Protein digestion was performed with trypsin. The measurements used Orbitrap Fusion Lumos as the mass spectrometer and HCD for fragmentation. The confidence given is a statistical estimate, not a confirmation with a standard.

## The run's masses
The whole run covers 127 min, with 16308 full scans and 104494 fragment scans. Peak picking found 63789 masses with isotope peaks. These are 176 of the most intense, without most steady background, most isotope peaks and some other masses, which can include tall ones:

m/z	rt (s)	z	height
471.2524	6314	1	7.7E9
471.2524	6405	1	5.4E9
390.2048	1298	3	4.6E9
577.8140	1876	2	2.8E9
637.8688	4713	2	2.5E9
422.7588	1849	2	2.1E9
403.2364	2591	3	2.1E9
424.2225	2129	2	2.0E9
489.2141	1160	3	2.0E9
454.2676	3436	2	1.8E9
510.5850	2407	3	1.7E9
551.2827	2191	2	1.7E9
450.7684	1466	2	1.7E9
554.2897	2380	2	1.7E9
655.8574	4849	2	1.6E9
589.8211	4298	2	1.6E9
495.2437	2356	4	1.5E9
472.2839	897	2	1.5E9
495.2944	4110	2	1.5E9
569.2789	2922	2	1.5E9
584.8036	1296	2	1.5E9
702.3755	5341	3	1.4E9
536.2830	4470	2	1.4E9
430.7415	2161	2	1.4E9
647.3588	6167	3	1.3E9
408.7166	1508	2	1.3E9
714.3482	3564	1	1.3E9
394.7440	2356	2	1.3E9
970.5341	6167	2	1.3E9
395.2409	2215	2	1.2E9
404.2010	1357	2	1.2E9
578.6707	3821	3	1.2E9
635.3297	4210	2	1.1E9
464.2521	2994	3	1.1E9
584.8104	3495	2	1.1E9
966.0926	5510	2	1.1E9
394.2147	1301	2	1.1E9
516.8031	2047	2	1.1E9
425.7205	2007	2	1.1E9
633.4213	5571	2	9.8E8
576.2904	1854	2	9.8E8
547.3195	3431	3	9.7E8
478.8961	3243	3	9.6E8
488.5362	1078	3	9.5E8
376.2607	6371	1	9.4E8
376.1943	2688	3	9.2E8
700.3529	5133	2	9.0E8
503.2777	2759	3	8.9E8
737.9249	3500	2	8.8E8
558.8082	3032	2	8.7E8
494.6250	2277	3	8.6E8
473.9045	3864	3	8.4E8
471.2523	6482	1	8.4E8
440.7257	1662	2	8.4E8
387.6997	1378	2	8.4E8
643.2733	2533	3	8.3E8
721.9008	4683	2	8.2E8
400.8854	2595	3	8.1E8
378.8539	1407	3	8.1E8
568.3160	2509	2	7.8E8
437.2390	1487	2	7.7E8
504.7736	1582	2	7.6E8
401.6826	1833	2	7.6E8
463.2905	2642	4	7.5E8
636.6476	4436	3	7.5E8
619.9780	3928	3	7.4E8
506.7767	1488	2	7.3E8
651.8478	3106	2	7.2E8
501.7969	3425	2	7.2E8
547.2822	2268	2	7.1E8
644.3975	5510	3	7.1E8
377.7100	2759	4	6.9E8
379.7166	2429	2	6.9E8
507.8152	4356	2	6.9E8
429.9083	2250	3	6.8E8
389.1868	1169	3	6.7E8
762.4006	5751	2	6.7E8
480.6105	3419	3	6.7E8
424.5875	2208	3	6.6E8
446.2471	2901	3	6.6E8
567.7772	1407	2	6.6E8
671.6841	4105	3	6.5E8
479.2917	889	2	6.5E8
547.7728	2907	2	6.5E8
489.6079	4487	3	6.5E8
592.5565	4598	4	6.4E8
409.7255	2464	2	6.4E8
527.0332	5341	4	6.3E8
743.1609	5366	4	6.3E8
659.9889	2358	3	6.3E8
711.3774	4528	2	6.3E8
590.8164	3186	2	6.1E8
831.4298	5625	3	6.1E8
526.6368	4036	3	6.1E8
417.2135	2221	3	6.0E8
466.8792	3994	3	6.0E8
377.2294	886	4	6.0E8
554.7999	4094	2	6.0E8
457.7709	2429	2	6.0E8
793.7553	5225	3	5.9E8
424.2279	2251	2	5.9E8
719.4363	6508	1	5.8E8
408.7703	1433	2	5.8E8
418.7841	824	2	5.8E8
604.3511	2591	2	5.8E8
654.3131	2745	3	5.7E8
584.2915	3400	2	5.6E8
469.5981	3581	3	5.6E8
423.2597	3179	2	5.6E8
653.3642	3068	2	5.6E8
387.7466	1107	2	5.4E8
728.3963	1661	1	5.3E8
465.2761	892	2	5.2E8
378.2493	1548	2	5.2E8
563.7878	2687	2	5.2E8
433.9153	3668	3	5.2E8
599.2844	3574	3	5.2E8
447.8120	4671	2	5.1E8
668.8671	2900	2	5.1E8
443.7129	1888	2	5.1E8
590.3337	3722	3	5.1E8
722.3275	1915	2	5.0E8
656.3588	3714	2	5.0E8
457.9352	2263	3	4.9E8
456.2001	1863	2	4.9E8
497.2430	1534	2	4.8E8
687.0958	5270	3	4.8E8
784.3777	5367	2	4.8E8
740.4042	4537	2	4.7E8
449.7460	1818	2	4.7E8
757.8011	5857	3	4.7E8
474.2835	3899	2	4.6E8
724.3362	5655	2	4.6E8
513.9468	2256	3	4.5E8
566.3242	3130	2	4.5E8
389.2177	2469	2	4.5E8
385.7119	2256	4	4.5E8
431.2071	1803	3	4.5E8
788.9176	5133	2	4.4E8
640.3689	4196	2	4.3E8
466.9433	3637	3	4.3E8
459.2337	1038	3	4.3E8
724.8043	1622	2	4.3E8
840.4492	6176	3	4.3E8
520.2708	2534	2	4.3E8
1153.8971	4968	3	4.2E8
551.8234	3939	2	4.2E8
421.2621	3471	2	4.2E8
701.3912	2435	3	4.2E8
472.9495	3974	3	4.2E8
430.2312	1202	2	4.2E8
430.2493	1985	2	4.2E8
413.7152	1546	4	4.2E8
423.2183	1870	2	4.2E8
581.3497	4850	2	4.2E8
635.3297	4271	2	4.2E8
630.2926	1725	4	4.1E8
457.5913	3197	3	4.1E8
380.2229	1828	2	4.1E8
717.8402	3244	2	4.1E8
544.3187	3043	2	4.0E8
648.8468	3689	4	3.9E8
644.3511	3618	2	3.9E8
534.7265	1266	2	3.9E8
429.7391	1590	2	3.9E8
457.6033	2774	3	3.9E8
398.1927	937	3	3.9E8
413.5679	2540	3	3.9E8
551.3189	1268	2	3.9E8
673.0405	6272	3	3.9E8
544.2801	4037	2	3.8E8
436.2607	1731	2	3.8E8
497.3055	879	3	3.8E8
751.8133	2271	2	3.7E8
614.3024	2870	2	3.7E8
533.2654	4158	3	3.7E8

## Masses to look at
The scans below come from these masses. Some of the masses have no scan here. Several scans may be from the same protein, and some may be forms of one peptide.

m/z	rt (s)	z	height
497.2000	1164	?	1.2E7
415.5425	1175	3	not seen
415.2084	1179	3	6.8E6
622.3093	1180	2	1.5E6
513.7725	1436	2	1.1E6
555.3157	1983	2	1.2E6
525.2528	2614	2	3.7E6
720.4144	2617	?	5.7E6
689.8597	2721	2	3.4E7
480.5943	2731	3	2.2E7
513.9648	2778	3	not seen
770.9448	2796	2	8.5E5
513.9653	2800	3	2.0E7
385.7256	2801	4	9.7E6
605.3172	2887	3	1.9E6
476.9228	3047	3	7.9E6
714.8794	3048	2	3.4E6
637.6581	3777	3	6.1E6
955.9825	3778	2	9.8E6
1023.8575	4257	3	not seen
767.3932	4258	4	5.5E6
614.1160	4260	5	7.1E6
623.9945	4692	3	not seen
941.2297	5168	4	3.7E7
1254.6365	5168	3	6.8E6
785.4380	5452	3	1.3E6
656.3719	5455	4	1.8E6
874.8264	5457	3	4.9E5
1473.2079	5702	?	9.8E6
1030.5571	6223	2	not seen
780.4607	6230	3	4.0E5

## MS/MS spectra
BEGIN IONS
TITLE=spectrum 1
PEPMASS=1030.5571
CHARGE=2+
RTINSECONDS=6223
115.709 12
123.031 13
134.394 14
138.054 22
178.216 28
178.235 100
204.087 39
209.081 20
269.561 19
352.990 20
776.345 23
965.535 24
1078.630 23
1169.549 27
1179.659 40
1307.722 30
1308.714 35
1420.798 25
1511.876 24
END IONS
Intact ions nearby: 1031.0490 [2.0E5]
Identified fragments: 965.535 y9; 1078.630 y10; 1179.659 y11; 1307.722 y12; 1308.714 y12 isotope; 1420.798 y13
ID: LESFYIQTLLDIVSAYGK, very likely, 90%

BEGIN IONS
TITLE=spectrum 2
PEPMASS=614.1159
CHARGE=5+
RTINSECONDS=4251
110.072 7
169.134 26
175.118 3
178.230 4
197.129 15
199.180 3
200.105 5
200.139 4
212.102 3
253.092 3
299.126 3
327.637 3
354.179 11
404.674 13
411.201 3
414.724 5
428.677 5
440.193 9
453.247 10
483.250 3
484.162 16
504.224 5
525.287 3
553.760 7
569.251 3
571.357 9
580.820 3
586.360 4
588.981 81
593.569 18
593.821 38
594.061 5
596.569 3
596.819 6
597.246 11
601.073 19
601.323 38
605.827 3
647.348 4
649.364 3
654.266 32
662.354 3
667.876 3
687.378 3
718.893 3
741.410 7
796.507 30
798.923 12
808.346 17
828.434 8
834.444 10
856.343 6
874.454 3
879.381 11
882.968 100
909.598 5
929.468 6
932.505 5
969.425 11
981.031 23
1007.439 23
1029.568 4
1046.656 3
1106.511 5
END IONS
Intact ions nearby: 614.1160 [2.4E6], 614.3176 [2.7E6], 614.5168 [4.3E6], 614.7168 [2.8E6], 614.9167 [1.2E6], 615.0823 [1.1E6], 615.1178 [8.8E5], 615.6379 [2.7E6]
Identified fragments: 110.072 immonium H; 169.134 VP-28 internal; 175.118 y1; 197.129 VP internal; 200.105 AQ internal; 212.102 GPG internal; 253.092 b2; 299.126 b5^2; 327.637 b6^2; 354.179 PGAQ internal; 404.674 b8^2; 440.193 b9^2; 453.247 PGAQV internal; 484.162 b4; 504.224 b10^2; 553.760 b11^2; 569.251 a5; 571.357 y5; 588.981 y15^3; 597.246 b5; 654.266 b6; 667.876 y11^2; 687.378 y18^3; 741.410 y12^2; 796.507 y7; 798.923 y13^2; 808.346 b8; 834.444 y14^2; 874.454 y15-17^2; 879.381 b9; 882.968 y15^2; 909.598 y8; 932.505 y16^2; 981.031 y17^2; 1007.439 b10; 1046.656 y9; 1106.511 b11
ID: HDAC(+57.02)LGPGAQVPVPADFC(+57.02)QHLPKPVTVR, near certain, 99%

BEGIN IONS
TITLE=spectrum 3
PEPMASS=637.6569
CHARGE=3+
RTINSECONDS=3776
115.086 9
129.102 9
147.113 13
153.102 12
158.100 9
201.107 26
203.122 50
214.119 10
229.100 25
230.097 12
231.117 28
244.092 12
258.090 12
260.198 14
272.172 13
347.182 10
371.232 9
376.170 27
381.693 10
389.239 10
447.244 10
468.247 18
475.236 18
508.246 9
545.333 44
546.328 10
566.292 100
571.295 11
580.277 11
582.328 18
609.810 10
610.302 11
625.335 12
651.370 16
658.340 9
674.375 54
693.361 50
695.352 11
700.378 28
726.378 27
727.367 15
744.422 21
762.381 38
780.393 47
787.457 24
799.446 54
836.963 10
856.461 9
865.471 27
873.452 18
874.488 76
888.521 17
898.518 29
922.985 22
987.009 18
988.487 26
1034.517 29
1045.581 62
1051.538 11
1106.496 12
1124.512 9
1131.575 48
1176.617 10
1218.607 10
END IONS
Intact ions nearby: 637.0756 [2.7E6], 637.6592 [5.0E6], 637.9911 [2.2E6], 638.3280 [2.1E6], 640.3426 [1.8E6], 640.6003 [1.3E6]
Identified fragments: 129.102 y1-18; 147.113 y1; 230.097 PC(+57.02)-28 internal; 258.090 PC(+57.02) internal; 260.198 y2; 371.232 y3-18; 389.239 y3; 468.247 b5; 545.333 y5; 566.292 y10^2; 580.277 PEAGPQ internal; 609.810 y11^2; 674.375 y6; 693.361 b7; 762.381 b8-18; 780.393 b8; 787.457 y7; 874.488 y8; 1034.517 y9; 1106.496 b11-18; 1124.512 b11; 1131.575 y10; 1218.607 y11
ID: LPEAGPQSPC(+57.02)SLEGVEIK, near certain, 99%

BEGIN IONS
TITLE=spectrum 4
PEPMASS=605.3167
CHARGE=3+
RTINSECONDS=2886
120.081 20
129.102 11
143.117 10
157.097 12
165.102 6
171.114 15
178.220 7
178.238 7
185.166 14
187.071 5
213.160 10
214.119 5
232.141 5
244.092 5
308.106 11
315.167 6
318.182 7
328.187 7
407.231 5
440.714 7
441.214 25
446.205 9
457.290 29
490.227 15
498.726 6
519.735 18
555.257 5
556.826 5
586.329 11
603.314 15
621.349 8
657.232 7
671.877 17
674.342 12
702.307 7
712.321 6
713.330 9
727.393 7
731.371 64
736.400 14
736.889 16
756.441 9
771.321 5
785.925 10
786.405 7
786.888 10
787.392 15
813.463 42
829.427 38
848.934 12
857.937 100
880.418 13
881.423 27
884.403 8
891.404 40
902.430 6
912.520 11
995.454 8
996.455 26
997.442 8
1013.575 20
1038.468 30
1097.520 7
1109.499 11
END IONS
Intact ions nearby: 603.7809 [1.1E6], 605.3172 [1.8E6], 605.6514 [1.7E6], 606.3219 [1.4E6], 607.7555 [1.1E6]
Identified fragments: 129.102 a2; 157.097 b2; 187.071 GE internal; 214.119 b3; 244.092 GGE internal; 315.167 TVGG internal; 407.231 y8^2; 457.290 y4; 556.826 y11^2; 586.329 y5; 621.349 y12^2; 671.877 y13^2; 702.307 b7; 727.393 y14-18^2; 736.400 y14^2; 756.441 y7; 813.463 y8; 829.427 y16^2; 848.934 y17-18^2; 857.937 y17^2; 884.403 b9-18; 912.520 y9; 1013.575 y10; 1097.520 b12-18
ID: VGGEETEVTVGGLEPGRK, near certain, 99%
Looks chimeric with: VAFC(+57.02)GAIEEGR (2+), giving 171.114 b2; 232.141 y2; 318.182 b3; 490.227 y4; 603.314 y5; 731.371 y7; 891.404 y8; 1038.468 y9

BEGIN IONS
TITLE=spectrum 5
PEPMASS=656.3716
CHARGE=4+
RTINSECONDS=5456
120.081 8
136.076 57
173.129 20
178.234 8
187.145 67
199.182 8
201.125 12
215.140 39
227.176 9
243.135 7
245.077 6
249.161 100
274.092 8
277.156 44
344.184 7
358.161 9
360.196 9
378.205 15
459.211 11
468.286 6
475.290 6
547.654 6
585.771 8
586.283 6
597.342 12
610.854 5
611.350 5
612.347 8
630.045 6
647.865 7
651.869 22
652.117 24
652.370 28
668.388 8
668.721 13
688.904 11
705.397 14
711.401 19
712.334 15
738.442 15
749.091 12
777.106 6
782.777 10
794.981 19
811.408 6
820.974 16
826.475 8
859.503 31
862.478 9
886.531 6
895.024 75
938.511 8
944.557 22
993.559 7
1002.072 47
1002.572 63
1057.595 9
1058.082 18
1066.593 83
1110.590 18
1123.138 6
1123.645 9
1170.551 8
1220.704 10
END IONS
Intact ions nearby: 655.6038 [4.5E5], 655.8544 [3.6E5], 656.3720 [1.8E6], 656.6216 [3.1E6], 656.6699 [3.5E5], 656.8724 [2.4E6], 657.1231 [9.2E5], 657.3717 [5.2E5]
Identified fragments: 136.076 immonium Y; 173.129 TV-28 internal; 187.145 LT-28 internal; 201.125 TV internal; 215.140 LT internal; 243.135 LE internal; 245.077 ED internal; 249.161 a2; 277.156 b2; 344.184 TLE internal; 358.161 LED internal; 360.196 b3-18; 378.205 b3; 459.211 TLED internal; 475.290 y4; 610.854 y11^2; 611.350 y11^2 isotope; 612.347 y5; 630.045 y17^3; 651.869 parent-18^4; 652.117 parent-17^4; 652.370 parent-17^4 isotope; 668.388 y18^3; 668.721 y18^3 isotope; 688.904 y12^2; 711.401 y19^3; 738.442 y13^2; 749.091 y20^3; 782.777 y21^3; 794.981 y14^2; 826.475 y7; 859.503 y15^2; 895.024 y16^2; 944.557 y17^2; 993.559 y18-17^2; 1002.072 y18^2; 1002.572 y18^2 isotope; 1057.595 y19-18^2; 1058.082 y19-17^2; 1066.593 y19^2; 1123.138 y20^2; 1123.645 y10; 1220.704 y11
ID: YLTLEDVAELVRPSPLTLHTVQK, near certain, 99%

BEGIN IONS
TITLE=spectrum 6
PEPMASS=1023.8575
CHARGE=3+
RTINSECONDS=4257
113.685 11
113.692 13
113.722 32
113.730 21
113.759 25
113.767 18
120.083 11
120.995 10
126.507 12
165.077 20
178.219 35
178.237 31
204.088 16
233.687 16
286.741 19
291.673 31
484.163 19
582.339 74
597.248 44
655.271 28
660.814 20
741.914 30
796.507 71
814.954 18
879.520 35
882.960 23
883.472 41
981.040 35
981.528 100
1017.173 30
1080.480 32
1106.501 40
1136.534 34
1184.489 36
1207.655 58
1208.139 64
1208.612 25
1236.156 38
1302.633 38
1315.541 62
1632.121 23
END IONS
Identified fragments: 120.083 immonium F; 484.163 b4; 597.248 b5; 741.914 y12^2; 796.507 y7; 883.472 y15^2; 981.528 y17^2; 1017.173 parent-18^3; 1106.501 b11; 1136.534 b21^2; 1207.655 y22^2; 1236.156 y23^2; 1302.633 b13
ID: HDAC(+57.02)LGPGAQVPVPADFC(+57.02)Q(+0.98)HLPKPVTVR picked at isotope +2, toss-up, 55%

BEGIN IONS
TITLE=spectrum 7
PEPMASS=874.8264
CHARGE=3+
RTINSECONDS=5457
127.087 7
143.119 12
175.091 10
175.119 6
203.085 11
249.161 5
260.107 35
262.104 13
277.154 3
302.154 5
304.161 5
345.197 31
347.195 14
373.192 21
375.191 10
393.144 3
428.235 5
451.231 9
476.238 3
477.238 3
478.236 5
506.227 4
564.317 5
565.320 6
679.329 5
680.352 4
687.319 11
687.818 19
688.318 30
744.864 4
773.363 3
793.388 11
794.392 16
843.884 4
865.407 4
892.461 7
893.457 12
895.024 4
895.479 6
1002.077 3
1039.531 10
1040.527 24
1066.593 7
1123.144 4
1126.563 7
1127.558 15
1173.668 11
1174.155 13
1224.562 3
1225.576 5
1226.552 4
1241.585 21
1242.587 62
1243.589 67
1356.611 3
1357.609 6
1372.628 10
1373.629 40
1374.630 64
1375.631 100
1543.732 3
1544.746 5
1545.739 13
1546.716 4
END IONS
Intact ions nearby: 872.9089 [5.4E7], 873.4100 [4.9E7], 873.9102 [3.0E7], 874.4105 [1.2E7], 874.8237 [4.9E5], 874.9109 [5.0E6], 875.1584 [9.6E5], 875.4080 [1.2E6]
Same neutral mass as scan 5, at another charge and at about the same time. Shared peaks include that scan's b2, y16^2, y18^2, y19^2 and y20^2.
Identified fragments: 249.161 a2; 277.154 b2; 895.024 y16^2; 1002.077 y18^2; 1066.593 y19^2; 1123.144 y20^2; 1173.668 y21^2
ID: YLTLEDVAELVRPSPLTLHTVQK, toss-up, 60%

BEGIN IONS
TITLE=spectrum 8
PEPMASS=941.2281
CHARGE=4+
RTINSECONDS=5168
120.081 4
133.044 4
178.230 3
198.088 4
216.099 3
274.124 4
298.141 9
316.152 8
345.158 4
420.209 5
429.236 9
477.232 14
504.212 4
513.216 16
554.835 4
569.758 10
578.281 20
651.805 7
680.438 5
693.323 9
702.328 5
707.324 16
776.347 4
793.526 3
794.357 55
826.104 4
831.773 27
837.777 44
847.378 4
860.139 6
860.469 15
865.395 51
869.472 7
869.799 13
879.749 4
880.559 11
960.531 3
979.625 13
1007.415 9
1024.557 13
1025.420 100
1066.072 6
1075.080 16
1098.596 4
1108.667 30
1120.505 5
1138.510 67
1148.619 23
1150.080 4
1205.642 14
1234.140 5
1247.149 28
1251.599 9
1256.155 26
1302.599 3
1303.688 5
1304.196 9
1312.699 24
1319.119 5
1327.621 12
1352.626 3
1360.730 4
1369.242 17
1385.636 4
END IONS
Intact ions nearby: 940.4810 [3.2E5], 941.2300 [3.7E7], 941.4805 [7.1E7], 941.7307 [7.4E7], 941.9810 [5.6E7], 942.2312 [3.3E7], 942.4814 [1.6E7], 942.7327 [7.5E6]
Identified fragments: 120.081 immonium F; 133.044 immonium C(cam); 198.088 NT-18 internal; 216.099 NT internal; 274.124 LC(+57.02) internal; 298.141 b3-18; 316.152 b3; 345.158 y7-18^2; 420.209 y4; 429.236 b4; 477.232 y5; 504.212 y10-18^2; 513.216 y10^2; 554.835 b10^2; 569.758 y11^2; 578.281 y6; 707.324 y7; 776.347 y8-18; 794.357 y8; 837.777 b22^3; 847.378 y9-18; 865.395 y9; 880.559 b8; 979.625 b9; 1007.415 y10-18; 1024.557 b18^2; 1025.420 y10; 1066.072 b19-18^2; 1075.080 b19^2; 1108.667 b10; 1120.505 y11-18; 1138.510 y11; 1148.619 b20^2; 1205.642 b21^2; 1247.149 b22-18^2; 1251.599 y12; 1256.155 b22^2; 1303.688 b23-18^2; 1304.196 b23-17^2; 1312.699 b23^2; 1319.119 y24-17^2; 1327.621 y24^2; 1360.730 b24-17^2; 1369.242 b24^2
ID: DTVIKPLLVEPEGIEREETFNTLLC(+57.02)ASETGGSEK, near certain, 99%

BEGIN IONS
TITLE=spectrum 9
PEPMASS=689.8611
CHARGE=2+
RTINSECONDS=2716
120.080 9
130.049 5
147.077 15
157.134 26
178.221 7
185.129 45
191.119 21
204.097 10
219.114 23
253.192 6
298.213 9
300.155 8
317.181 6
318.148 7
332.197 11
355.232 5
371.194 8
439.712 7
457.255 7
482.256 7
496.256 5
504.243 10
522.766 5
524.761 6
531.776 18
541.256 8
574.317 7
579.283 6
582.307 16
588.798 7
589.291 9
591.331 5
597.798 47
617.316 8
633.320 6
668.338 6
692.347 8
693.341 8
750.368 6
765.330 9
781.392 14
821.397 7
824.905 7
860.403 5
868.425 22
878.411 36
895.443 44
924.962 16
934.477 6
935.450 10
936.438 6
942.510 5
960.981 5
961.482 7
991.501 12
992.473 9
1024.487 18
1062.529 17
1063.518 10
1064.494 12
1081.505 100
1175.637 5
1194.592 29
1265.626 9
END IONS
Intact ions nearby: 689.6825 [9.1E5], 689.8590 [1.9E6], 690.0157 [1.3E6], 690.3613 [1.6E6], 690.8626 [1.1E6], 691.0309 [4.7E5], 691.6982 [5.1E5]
Identified fragments: 147.077 y2; 157.134 a2; 185.129 b2; 204.097 y3; 298.213 b3; 300.155 IGE internal; 317.181 y4; 355.232 b4; 371.194 AIGE internal; 439.712 y9-17^2; 522.766 b10-18^2; 531.776 b10^2; 541.256 y11^2; 582.307 y6; 588.798 y12-18^2; 589.291 y12-17^2; 597.798 y12^2; 633.320 y13^2; 693.341 y7-17; 821.397 y8-17; 878.411 y9-17; 895.443 y9; 934.477 b9; 1024.487 y10; 1062.529 b10; 1064.494 y11-17; 1081.505 y11; 1175.637 b11; 1194.592 y12; 1265.626 y13
ID: LAIGEGQQHQLGGA, near certain, 99%

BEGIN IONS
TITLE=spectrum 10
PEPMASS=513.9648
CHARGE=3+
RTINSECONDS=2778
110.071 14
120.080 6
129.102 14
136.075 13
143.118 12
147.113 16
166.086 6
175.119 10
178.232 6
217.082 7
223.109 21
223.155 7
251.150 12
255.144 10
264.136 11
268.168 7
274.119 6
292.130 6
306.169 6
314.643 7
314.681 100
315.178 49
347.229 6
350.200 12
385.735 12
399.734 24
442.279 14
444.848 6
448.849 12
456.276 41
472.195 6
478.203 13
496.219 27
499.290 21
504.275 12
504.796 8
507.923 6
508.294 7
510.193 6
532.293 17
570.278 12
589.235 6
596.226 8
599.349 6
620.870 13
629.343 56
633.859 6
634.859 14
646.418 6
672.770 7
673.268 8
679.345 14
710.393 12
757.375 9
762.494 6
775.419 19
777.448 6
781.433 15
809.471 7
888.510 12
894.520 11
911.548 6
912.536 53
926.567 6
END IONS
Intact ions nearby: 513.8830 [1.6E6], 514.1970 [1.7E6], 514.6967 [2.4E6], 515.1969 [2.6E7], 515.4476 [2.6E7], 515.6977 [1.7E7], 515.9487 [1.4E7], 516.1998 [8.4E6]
Identified fragments: 136.075 immonium Y; 175.119 y1; 255.144 y2-17; 306.169 b5-17^2; 314.681 b5^2; 315.178 y5^2; 350.200 b6^2; 399.734 b7^2; 456.276 b8^2; 504.796 b9^2; 508.294 parent-17^3; 532.293 y4; 629.343 y5; 634.859 b11^2; 781.433 b7-17; 894.520 b8-17; 911.548 b8; 912.536 y8
ID: TRRVDAVIPPYPR, near certain, 99%

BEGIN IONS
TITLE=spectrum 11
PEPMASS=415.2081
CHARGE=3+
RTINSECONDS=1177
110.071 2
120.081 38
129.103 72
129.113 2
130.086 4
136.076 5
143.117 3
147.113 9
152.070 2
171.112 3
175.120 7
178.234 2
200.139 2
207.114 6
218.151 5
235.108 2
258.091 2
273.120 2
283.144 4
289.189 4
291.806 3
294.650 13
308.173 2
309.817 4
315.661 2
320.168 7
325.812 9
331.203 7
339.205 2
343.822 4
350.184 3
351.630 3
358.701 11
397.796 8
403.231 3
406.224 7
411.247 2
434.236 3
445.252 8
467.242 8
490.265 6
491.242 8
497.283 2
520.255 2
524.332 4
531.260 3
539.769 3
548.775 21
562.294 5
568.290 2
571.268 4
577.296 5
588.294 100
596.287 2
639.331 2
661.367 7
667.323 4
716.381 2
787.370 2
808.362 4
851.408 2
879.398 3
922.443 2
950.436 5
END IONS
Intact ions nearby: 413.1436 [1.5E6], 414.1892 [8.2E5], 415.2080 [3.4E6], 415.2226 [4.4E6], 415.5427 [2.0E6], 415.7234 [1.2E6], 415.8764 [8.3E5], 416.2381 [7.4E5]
Identified fragments: 120.081 immonium F; 129.103 y1-18; 129.113 immonium R; 130.086 y1-17; 136.076 immonium Y; 147.113 y1; 200.139 y2-18; 218.151 y2; 273.120 SNA internal; 283.144 a2; 289.189 y3; 403.231 y4; 467.242 b3; 490.265 y5; 520.255 YREA internal; 539.769 y10-18^2; 548.775 y10^2; 568.290 a4; 577.296 y6; 596.287 b4; 639.331 a5; 667.323 b5
ID: FYREASSNAAK, near certain, 99%

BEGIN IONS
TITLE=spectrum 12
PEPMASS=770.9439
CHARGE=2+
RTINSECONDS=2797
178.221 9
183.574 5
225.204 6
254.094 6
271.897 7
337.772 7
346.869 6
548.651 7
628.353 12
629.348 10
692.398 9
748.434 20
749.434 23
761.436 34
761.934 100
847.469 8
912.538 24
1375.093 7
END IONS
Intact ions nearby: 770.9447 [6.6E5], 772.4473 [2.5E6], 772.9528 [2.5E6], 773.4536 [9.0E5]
Identified fragments: 628.353 b5; 629.348 y5; 761.436 parent-18^2; 761.934 parent-17^2; 912.538 y8
ID: TRRVDAVIPPYPR picked at isotope +1, toss-up, 60%

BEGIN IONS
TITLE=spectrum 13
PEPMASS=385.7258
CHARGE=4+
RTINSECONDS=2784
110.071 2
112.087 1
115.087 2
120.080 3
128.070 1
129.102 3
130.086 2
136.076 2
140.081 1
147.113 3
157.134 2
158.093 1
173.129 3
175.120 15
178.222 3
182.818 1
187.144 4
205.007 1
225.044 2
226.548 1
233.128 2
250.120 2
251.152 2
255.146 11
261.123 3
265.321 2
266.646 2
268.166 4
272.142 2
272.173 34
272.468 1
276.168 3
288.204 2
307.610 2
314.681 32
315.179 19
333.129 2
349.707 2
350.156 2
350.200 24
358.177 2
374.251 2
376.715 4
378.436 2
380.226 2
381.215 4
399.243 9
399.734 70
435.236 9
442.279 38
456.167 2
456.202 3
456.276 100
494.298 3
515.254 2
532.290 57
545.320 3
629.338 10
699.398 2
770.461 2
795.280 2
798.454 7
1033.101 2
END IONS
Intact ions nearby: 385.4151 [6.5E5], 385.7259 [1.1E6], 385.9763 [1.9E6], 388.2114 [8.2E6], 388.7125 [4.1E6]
Same neutral mass as scan 10, in a different charge state and at about the same time. The peaks in common include scan 10's b5^2, b6^2, b7^2, b8^2, y1, y4, y5 and y5^2.
Identified fragments: 112.087 immonium R-17; 136.076 immonium Y; 158.093 y1-17; 175.120 y1; 233.128 PY-28 internal; 255.146 y2-17; 261.123 PY internal; 266.646 y4^2; 272.173 y2; 314.681 b5^2; 315.179 y5^2; 350.200 b6^2; 358.177 PPY internal; 399.734 b7^2; 435.236 y3; 456.276 b8^2; 532.290 y4; 629.338 y5; 699.398 b6; 770.461 a7; 798.454 b7
ID: TRRVDAVIPPYPR, near certain, 99%

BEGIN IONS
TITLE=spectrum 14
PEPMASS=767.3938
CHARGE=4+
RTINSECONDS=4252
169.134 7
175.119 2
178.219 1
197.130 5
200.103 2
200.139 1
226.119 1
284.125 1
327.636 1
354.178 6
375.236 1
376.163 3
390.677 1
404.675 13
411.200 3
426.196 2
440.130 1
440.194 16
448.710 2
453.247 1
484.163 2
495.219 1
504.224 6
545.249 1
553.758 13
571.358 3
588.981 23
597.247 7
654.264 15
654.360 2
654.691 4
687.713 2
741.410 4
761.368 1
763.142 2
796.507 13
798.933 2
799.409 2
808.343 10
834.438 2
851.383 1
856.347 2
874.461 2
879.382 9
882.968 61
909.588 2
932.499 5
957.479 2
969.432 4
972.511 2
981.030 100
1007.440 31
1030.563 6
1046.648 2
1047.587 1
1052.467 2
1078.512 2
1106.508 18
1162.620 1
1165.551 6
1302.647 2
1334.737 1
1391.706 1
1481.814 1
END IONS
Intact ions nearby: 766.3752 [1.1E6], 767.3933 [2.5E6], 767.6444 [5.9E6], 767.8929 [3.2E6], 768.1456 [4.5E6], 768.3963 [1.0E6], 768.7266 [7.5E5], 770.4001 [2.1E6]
Same neutral mass as scan 2, at another charge and at about the same time. Shared peaks include scan 2's y8, y9, y12^2, y14^2, y15^2, y15^3, y16^2 and y17^2.
Identified fragments: 169.134 VP-28 internal; 175.119 y1; 197.130 VP internal; 200.103 AQ internal; 226.119 PGA internal; 284.125 PAD internal; 327.636 b6^2; 354.178 PGAQ internal; 375.236 y3; 376.163 b7^2; 404.675 b8^2; 440.194 b9^2; 453.247 PGAQV internal; 484.163 b4; 495.219 b10-18^2; 504.224 b10^2; 545.249 b11-17^2; 553.758 b11^2; 571.358 y5; 588.981 y15^3; 597.247 b5; 654.264 b6; 654.360 y17^3; 741.410 y12^2; 763.142 parent-17^4; 796.507 y7; 808.343 b8; 834.438 y14^2; 851.383 a9; 874.461 y15-17^2; 879.382 b9; 882.968 y15^2; 909.588 y8; 932.499 y16^2; 972.511 y17-17^2; 981.030 y17^2; 1007.440 b10; 1030.563 y18^2; 1046.648 y9; 1078.512 a11; 1106.508 b11; 1334.737 y11; 1481.814 y12
ID: HDAC(+57.02)LGPGAQVPVPADFC(+57.02)QHLPKPVTVR, near certain, 99%

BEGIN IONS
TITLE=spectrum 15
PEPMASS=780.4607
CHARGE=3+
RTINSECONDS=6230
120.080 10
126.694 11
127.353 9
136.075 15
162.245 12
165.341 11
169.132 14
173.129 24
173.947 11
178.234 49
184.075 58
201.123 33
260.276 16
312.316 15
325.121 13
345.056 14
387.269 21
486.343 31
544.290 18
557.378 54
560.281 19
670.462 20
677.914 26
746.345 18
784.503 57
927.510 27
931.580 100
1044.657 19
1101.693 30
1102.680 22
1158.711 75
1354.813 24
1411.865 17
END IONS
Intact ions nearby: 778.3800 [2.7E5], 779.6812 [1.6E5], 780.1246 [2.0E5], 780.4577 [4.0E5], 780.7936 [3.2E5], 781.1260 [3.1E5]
Identified fragments: 120.080 immonium F; 173.129 a2; 201.123 b2; 387.269 y3; 486.343 y4; 544.290 b5; 557.378 y5; 670.462 y6; 677.914 y13^2; 784.503 y7; 927.510 b9; 931.580 y8; 1044.657 y9; 1101.693 y10; 1158.711 y11; 1354.813 y13; 1411.865 y14
ID: SLITEAAQLGPVGGIFNLAVVLR picked at isotope +1, near certain, 99%

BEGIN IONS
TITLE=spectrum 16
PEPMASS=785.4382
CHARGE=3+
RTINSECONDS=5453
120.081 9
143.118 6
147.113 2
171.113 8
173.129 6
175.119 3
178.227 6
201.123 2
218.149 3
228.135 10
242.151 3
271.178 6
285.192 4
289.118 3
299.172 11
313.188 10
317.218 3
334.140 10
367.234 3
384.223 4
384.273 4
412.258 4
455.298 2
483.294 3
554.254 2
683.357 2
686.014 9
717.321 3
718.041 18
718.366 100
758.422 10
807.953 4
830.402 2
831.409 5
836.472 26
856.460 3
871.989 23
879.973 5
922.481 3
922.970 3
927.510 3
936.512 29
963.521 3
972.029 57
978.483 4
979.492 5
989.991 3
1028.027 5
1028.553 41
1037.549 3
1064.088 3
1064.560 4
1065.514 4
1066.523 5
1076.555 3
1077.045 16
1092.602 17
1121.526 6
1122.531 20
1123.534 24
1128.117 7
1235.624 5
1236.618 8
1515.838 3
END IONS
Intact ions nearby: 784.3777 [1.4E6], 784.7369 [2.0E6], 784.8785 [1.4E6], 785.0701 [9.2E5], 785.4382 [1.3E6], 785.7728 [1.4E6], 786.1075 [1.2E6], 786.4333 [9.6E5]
Identified fragments: 143.118 a2; 147.113 y1; 171.113 b2; 201.123 y2-17; 218.149 y2; 228.135 b3; 242.151 GAL internal; 271.178 a4; 299.172 b4; 313.188 AGAL internal; 317.218 y3; 412.258 b5; 455.298 a6; 483.294 b6; 758.422 y14^2; 807.953 y15^2; 836.472 y16^2; 871.989 y17^2; 927.510 y18-18^2; 936.512 y18^2; 963.521 y19-17^2; 972.029 y19^2; 1064.088 y21^2; 1092.602 y22^2; 1128.117 y23^2; 1515.838 y14
ID: VAGALAEAGVGLEEITDRVSVVAK, near certain, 99%
Looks chimeric with: DAFLGSFLYEYSR (2+), giving 175.119 y1; 334.140 b3; 554.254 y4; 717.321 y5; 830.402 y6; 1121.526 y9

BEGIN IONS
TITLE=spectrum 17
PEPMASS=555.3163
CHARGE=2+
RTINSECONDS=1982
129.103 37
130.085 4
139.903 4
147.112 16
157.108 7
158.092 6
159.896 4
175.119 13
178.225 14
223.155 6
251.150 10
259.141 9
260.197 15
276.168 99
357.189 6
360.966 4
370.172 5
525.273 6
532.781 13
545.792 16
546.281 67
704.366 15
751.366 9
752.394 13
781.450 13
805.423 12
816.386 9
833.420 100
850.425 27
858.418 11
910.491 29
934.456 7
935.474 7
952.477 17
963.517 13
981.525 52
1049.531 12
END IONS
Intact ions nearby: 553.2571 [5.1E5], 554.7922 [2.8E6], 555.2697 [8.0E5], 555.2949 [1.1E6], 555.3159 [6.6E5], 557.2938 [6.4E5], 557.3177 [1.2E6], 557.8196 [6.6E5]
Identified fragments: 129.103 y1-18; 130.085 y1-17; 147.112 y1; 260.197 y2; 751.366 b7; 781.450 y7; 833.420 b8-17; 850.425 b8; 910.491 y8; 963.517 b9; 981.525 y9
ID: KAETGYTVLK, near certain, 99%

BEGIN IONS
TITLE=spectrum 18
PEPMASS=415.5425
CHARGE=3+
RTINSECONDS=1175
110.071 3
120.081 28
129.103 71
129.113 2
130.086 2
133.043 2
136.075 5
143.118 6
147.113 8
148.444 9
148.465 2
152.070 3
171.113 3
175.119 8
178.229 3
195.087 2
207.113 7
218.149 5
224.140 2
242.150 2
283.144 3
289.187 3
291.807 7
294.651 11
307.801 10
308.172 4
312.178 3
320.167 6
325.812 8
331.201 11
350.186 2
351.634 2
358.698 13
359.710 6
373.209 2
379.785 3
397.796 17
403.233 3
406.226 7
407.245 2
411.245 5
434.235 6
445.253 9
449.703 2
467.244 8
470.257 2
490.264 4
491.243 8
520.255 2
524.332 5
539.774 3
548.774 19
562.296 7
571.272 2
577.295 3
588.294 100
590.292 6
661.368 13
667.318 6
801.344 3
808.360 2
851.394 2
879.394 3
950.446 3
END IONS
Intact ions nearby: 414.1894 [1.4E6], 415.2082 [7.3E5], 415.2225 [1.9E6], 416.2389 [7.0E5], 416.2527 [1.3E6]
Identified fragments: 120.081 immonium F; 129.103 y1-18; 129.113 immonium R; 130.086 y1-17; 136.075 immonium Y; 147.113 y1; 218.149 y2; 283.144 a2; 289.187 y3; 403.233 y4; 467.244 b3; 490.264 y5; 539.774 y10-18^2; 548.774 y10^2; 577.295 y6; 667.318 b5
ID: FYREASSNAAK picked at isotope +1, near certain, 99%

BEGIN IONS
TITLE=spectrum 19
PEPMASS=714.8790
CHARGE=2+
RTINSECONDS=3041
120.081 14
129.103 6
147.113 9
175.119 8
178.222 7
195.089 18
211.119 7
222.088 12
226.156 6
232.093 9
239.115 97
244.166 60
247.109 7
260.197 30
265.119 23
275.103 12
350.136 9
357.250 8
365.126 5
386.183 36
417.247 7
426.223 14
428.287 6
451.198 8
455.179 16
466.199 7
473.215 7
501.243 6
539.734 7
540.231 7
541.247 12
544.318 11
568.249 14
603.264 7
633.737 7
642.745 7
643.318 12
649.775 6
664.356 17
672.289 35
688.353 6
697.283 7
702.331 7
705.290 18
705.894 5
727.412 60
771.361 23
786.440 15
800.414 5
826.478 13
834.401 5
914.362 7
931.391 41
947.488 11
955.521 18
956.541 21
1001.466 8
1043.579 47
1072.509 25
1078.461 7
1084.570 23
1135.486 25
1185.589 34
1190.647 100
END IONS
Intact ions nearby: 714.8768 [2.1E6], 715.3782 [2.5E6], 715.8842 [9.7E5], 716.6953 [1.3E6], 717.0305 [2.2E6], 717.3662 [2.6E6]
Identified fragments: 120.081 immonium F; 129.103 y1-18; 147.113 y1; 211.119 a2; 226.156 y2-18; 239.115 b2; 244.166 y2; 357.250 y3; 386.183 b3; 428.287 y4; 473.215 b4; 501.243 b9^2; 643.318 b6; 664.356 y12^2; 786.440 y7; 956.541 y9; 1001.466 b9; 1043.579 y10; 1072.509 b10; 1185.589 b11; 1190.647 y11
ID: THFSGITQEALPK, near certain, 99%

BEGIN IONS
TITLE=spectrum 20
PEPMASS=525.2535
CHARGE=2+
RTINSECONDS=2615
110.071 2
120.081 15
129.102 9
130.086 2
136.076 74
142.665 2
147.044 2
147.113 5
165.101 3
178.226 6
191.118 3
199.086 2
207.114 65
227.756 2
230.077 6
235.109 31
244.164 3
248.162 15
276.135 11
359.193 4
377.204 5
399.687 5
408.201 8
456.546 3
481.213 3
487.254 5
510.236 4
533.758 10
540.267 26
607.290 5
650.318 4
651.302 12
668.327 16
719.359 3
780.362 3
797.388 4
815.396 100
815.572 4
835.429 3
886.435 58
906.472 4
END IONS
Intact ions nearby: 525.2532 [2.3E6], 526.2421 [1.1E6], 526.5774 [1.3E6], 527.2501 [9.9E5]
Identified fragments: 120.081 immonium F; 129.102 y1-18; 130.086 y1-17; 136.076 immonium Y; 147.113 y1; 207.114 a2; 235.109 b2; 248.162 y2; 276.135 FQ internal; 359.193 y3-18; 377.204 y3; 399.687 y6-17^2; 408.201 y6^2; 510.236 b4; 540.267 y4; 650.318 y5-18; 651.302 y5-17; 668.327 y5; 797.388 y6-18; 815.396 y6; 886.435 y7
ID: YAFQYETK, near certain, 99%

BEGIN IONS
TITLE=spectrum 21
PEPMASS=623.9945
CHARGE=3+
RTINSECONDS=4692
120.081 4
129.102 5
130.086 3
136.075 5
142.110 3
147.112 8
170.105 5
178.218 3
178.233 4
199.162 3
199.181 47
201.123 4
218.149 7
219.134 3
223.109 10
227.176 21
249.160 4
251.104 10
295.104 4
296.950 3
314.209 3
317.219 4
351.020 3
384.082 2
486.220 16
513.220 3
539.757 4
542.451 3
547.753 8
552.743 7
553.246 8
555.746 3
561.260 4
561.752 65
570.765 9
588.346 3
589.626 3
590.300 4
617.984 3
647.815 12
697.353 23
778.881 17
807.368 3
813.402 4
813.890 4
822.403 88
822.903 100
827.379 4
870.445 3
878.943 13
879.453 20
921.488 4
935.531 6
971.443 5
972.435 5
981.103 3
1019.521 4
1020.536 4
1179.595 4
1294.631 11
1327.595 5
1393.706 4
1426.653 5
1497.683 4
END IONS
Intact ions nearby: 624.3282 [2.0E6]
Identified fragments: 120.081 immonium F; 129.102 y1-18; 130.086 y1-17; 136.075 immonium Y; 147.112 y1; 199.181 a2; 201.123 y2-17; 218.149 y2; 223.109 SY-28 internal; 227.176 b2; 251.104 SY internal; 314.209 b3; 317.219 y3; 588.346 y5; 590.300 y10^2; 617.984 parent-18^3; 647.815 y11^2; 697.353 y12^2; 778.881 y13^2; 813.402 y14-18^2; 813.890 y14-17^2; 822.403 y14^2; 822.903 y14^2 isotope; 870.445 y15-17^2; 878.943 y15^2; 879.453 y15^2 isotope; 935.531 y8; 1179.595 y10; 1294.631 y11; 1393.706 y12
ID: LLSYVDDESFIRDVAK, near certain, 99%

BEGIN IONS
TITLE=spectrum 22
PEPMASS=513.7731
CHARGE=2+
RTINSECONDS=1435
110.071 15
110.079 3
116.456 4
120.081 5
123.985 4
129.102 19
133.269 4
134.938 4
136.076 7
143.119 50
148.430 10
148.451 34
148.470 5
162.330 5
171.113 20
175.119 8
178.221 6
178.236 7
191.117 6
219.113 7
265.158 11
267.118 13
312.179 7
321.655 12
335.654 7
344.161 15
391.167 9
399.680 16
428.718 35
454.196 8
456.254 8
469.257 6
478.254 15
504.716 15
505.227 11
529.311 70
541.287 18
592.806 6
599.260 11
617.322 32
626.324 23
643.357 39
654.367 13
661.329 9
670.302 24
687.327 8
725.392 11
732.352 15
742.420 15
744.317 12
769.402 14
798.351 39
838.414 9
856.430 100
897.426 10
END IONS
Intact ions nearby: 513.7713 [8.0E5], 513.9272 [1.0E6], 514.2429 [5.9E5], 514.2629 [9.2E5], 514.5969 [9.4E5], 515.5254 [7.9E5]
Identified fragments: 110.071 immonium H; 143.119 a2; 171.113 b2; 175.119 y1; 312.179 y2; 428.718 y7^2; 478.254 y8^2; 541.287 y4; 654.367 y5; 769.402 y6; 838.414 y7-18; 856.430 y7
ID: AVSDLTQHR, near certain, 99%

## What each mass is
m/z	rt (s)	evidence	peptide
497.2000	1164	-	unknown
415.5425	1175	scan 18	FYREASSNAAK picked at isotope +1
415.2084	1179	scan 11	FYREASSNAAK
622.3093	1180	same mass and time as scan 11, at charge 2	FYREASSNAAK
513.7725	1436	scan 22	AVSDLTQHR
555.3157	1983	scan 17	KAETGYTVLK
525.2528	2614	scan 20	YAFQYETK
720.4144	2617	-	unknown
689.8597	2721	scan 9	LAIGEGQQHQLGGA
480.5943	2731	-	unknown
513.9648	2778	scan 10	TRRVDAVIPPYPR
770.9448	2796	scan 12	TRRVDAVIPPYPR picked at isotope +1 (uncertain)
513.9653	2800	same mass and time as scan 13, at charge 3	TRRVDAVIPPYPR
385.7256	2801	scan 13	TRRVDAVIPPYPR
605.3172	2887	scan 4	VGGEETEVTVGGLEPGRK
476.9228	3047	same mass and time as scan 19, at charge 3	THFSGITQEALPK
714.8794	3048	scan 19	THFSGITQEALPK
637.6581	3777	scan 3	LPEAGPQSPC(+57.02)SLEGVEIK
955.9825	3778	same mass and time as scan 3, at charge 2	LPEAGPQSPC(+57.02)SLEGVEIK
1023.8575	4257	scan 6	HDAC(+57.02)LGPGAQVPVPADFC(+57.02)Q(+0.98)HLPKPVTVR picked at isotope +2 (uncertain)
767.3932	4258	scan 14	HDAC(+57.02)LGPGAQVPVPADFC(+57.02)QHLPKPVTVR
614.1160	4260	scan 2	HDAC(+57.02)LGPGAQVPVPADFC(+57.02)QHLPKPVTVR
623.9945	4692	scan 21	LLSYVDDESFIRDVAK
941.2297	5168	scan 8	DTVIKPLLVEPEGIEREETFNTLLC(+57.02)ASETGGSEK
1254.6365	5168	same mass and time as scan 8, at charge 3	DTVIKPLLVEPEGIEREETFNTLLC(+57.02)ASETGGSEK
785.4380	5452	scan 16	VAGALAEAGVGLEEITDRVSVVAK
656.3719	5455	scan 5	YLTLEDVAELVRPSPLTLHTVQK
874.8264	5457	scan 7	YLTLEDVAELVRPSPLTLHTVQK (uncertain)
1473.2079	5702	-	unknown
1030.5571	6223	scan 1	LESFYIQTLLDIVSAYGK
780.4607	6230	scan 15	SLITEAAQLGPVGGIFNLAVVLR picked at isotope +1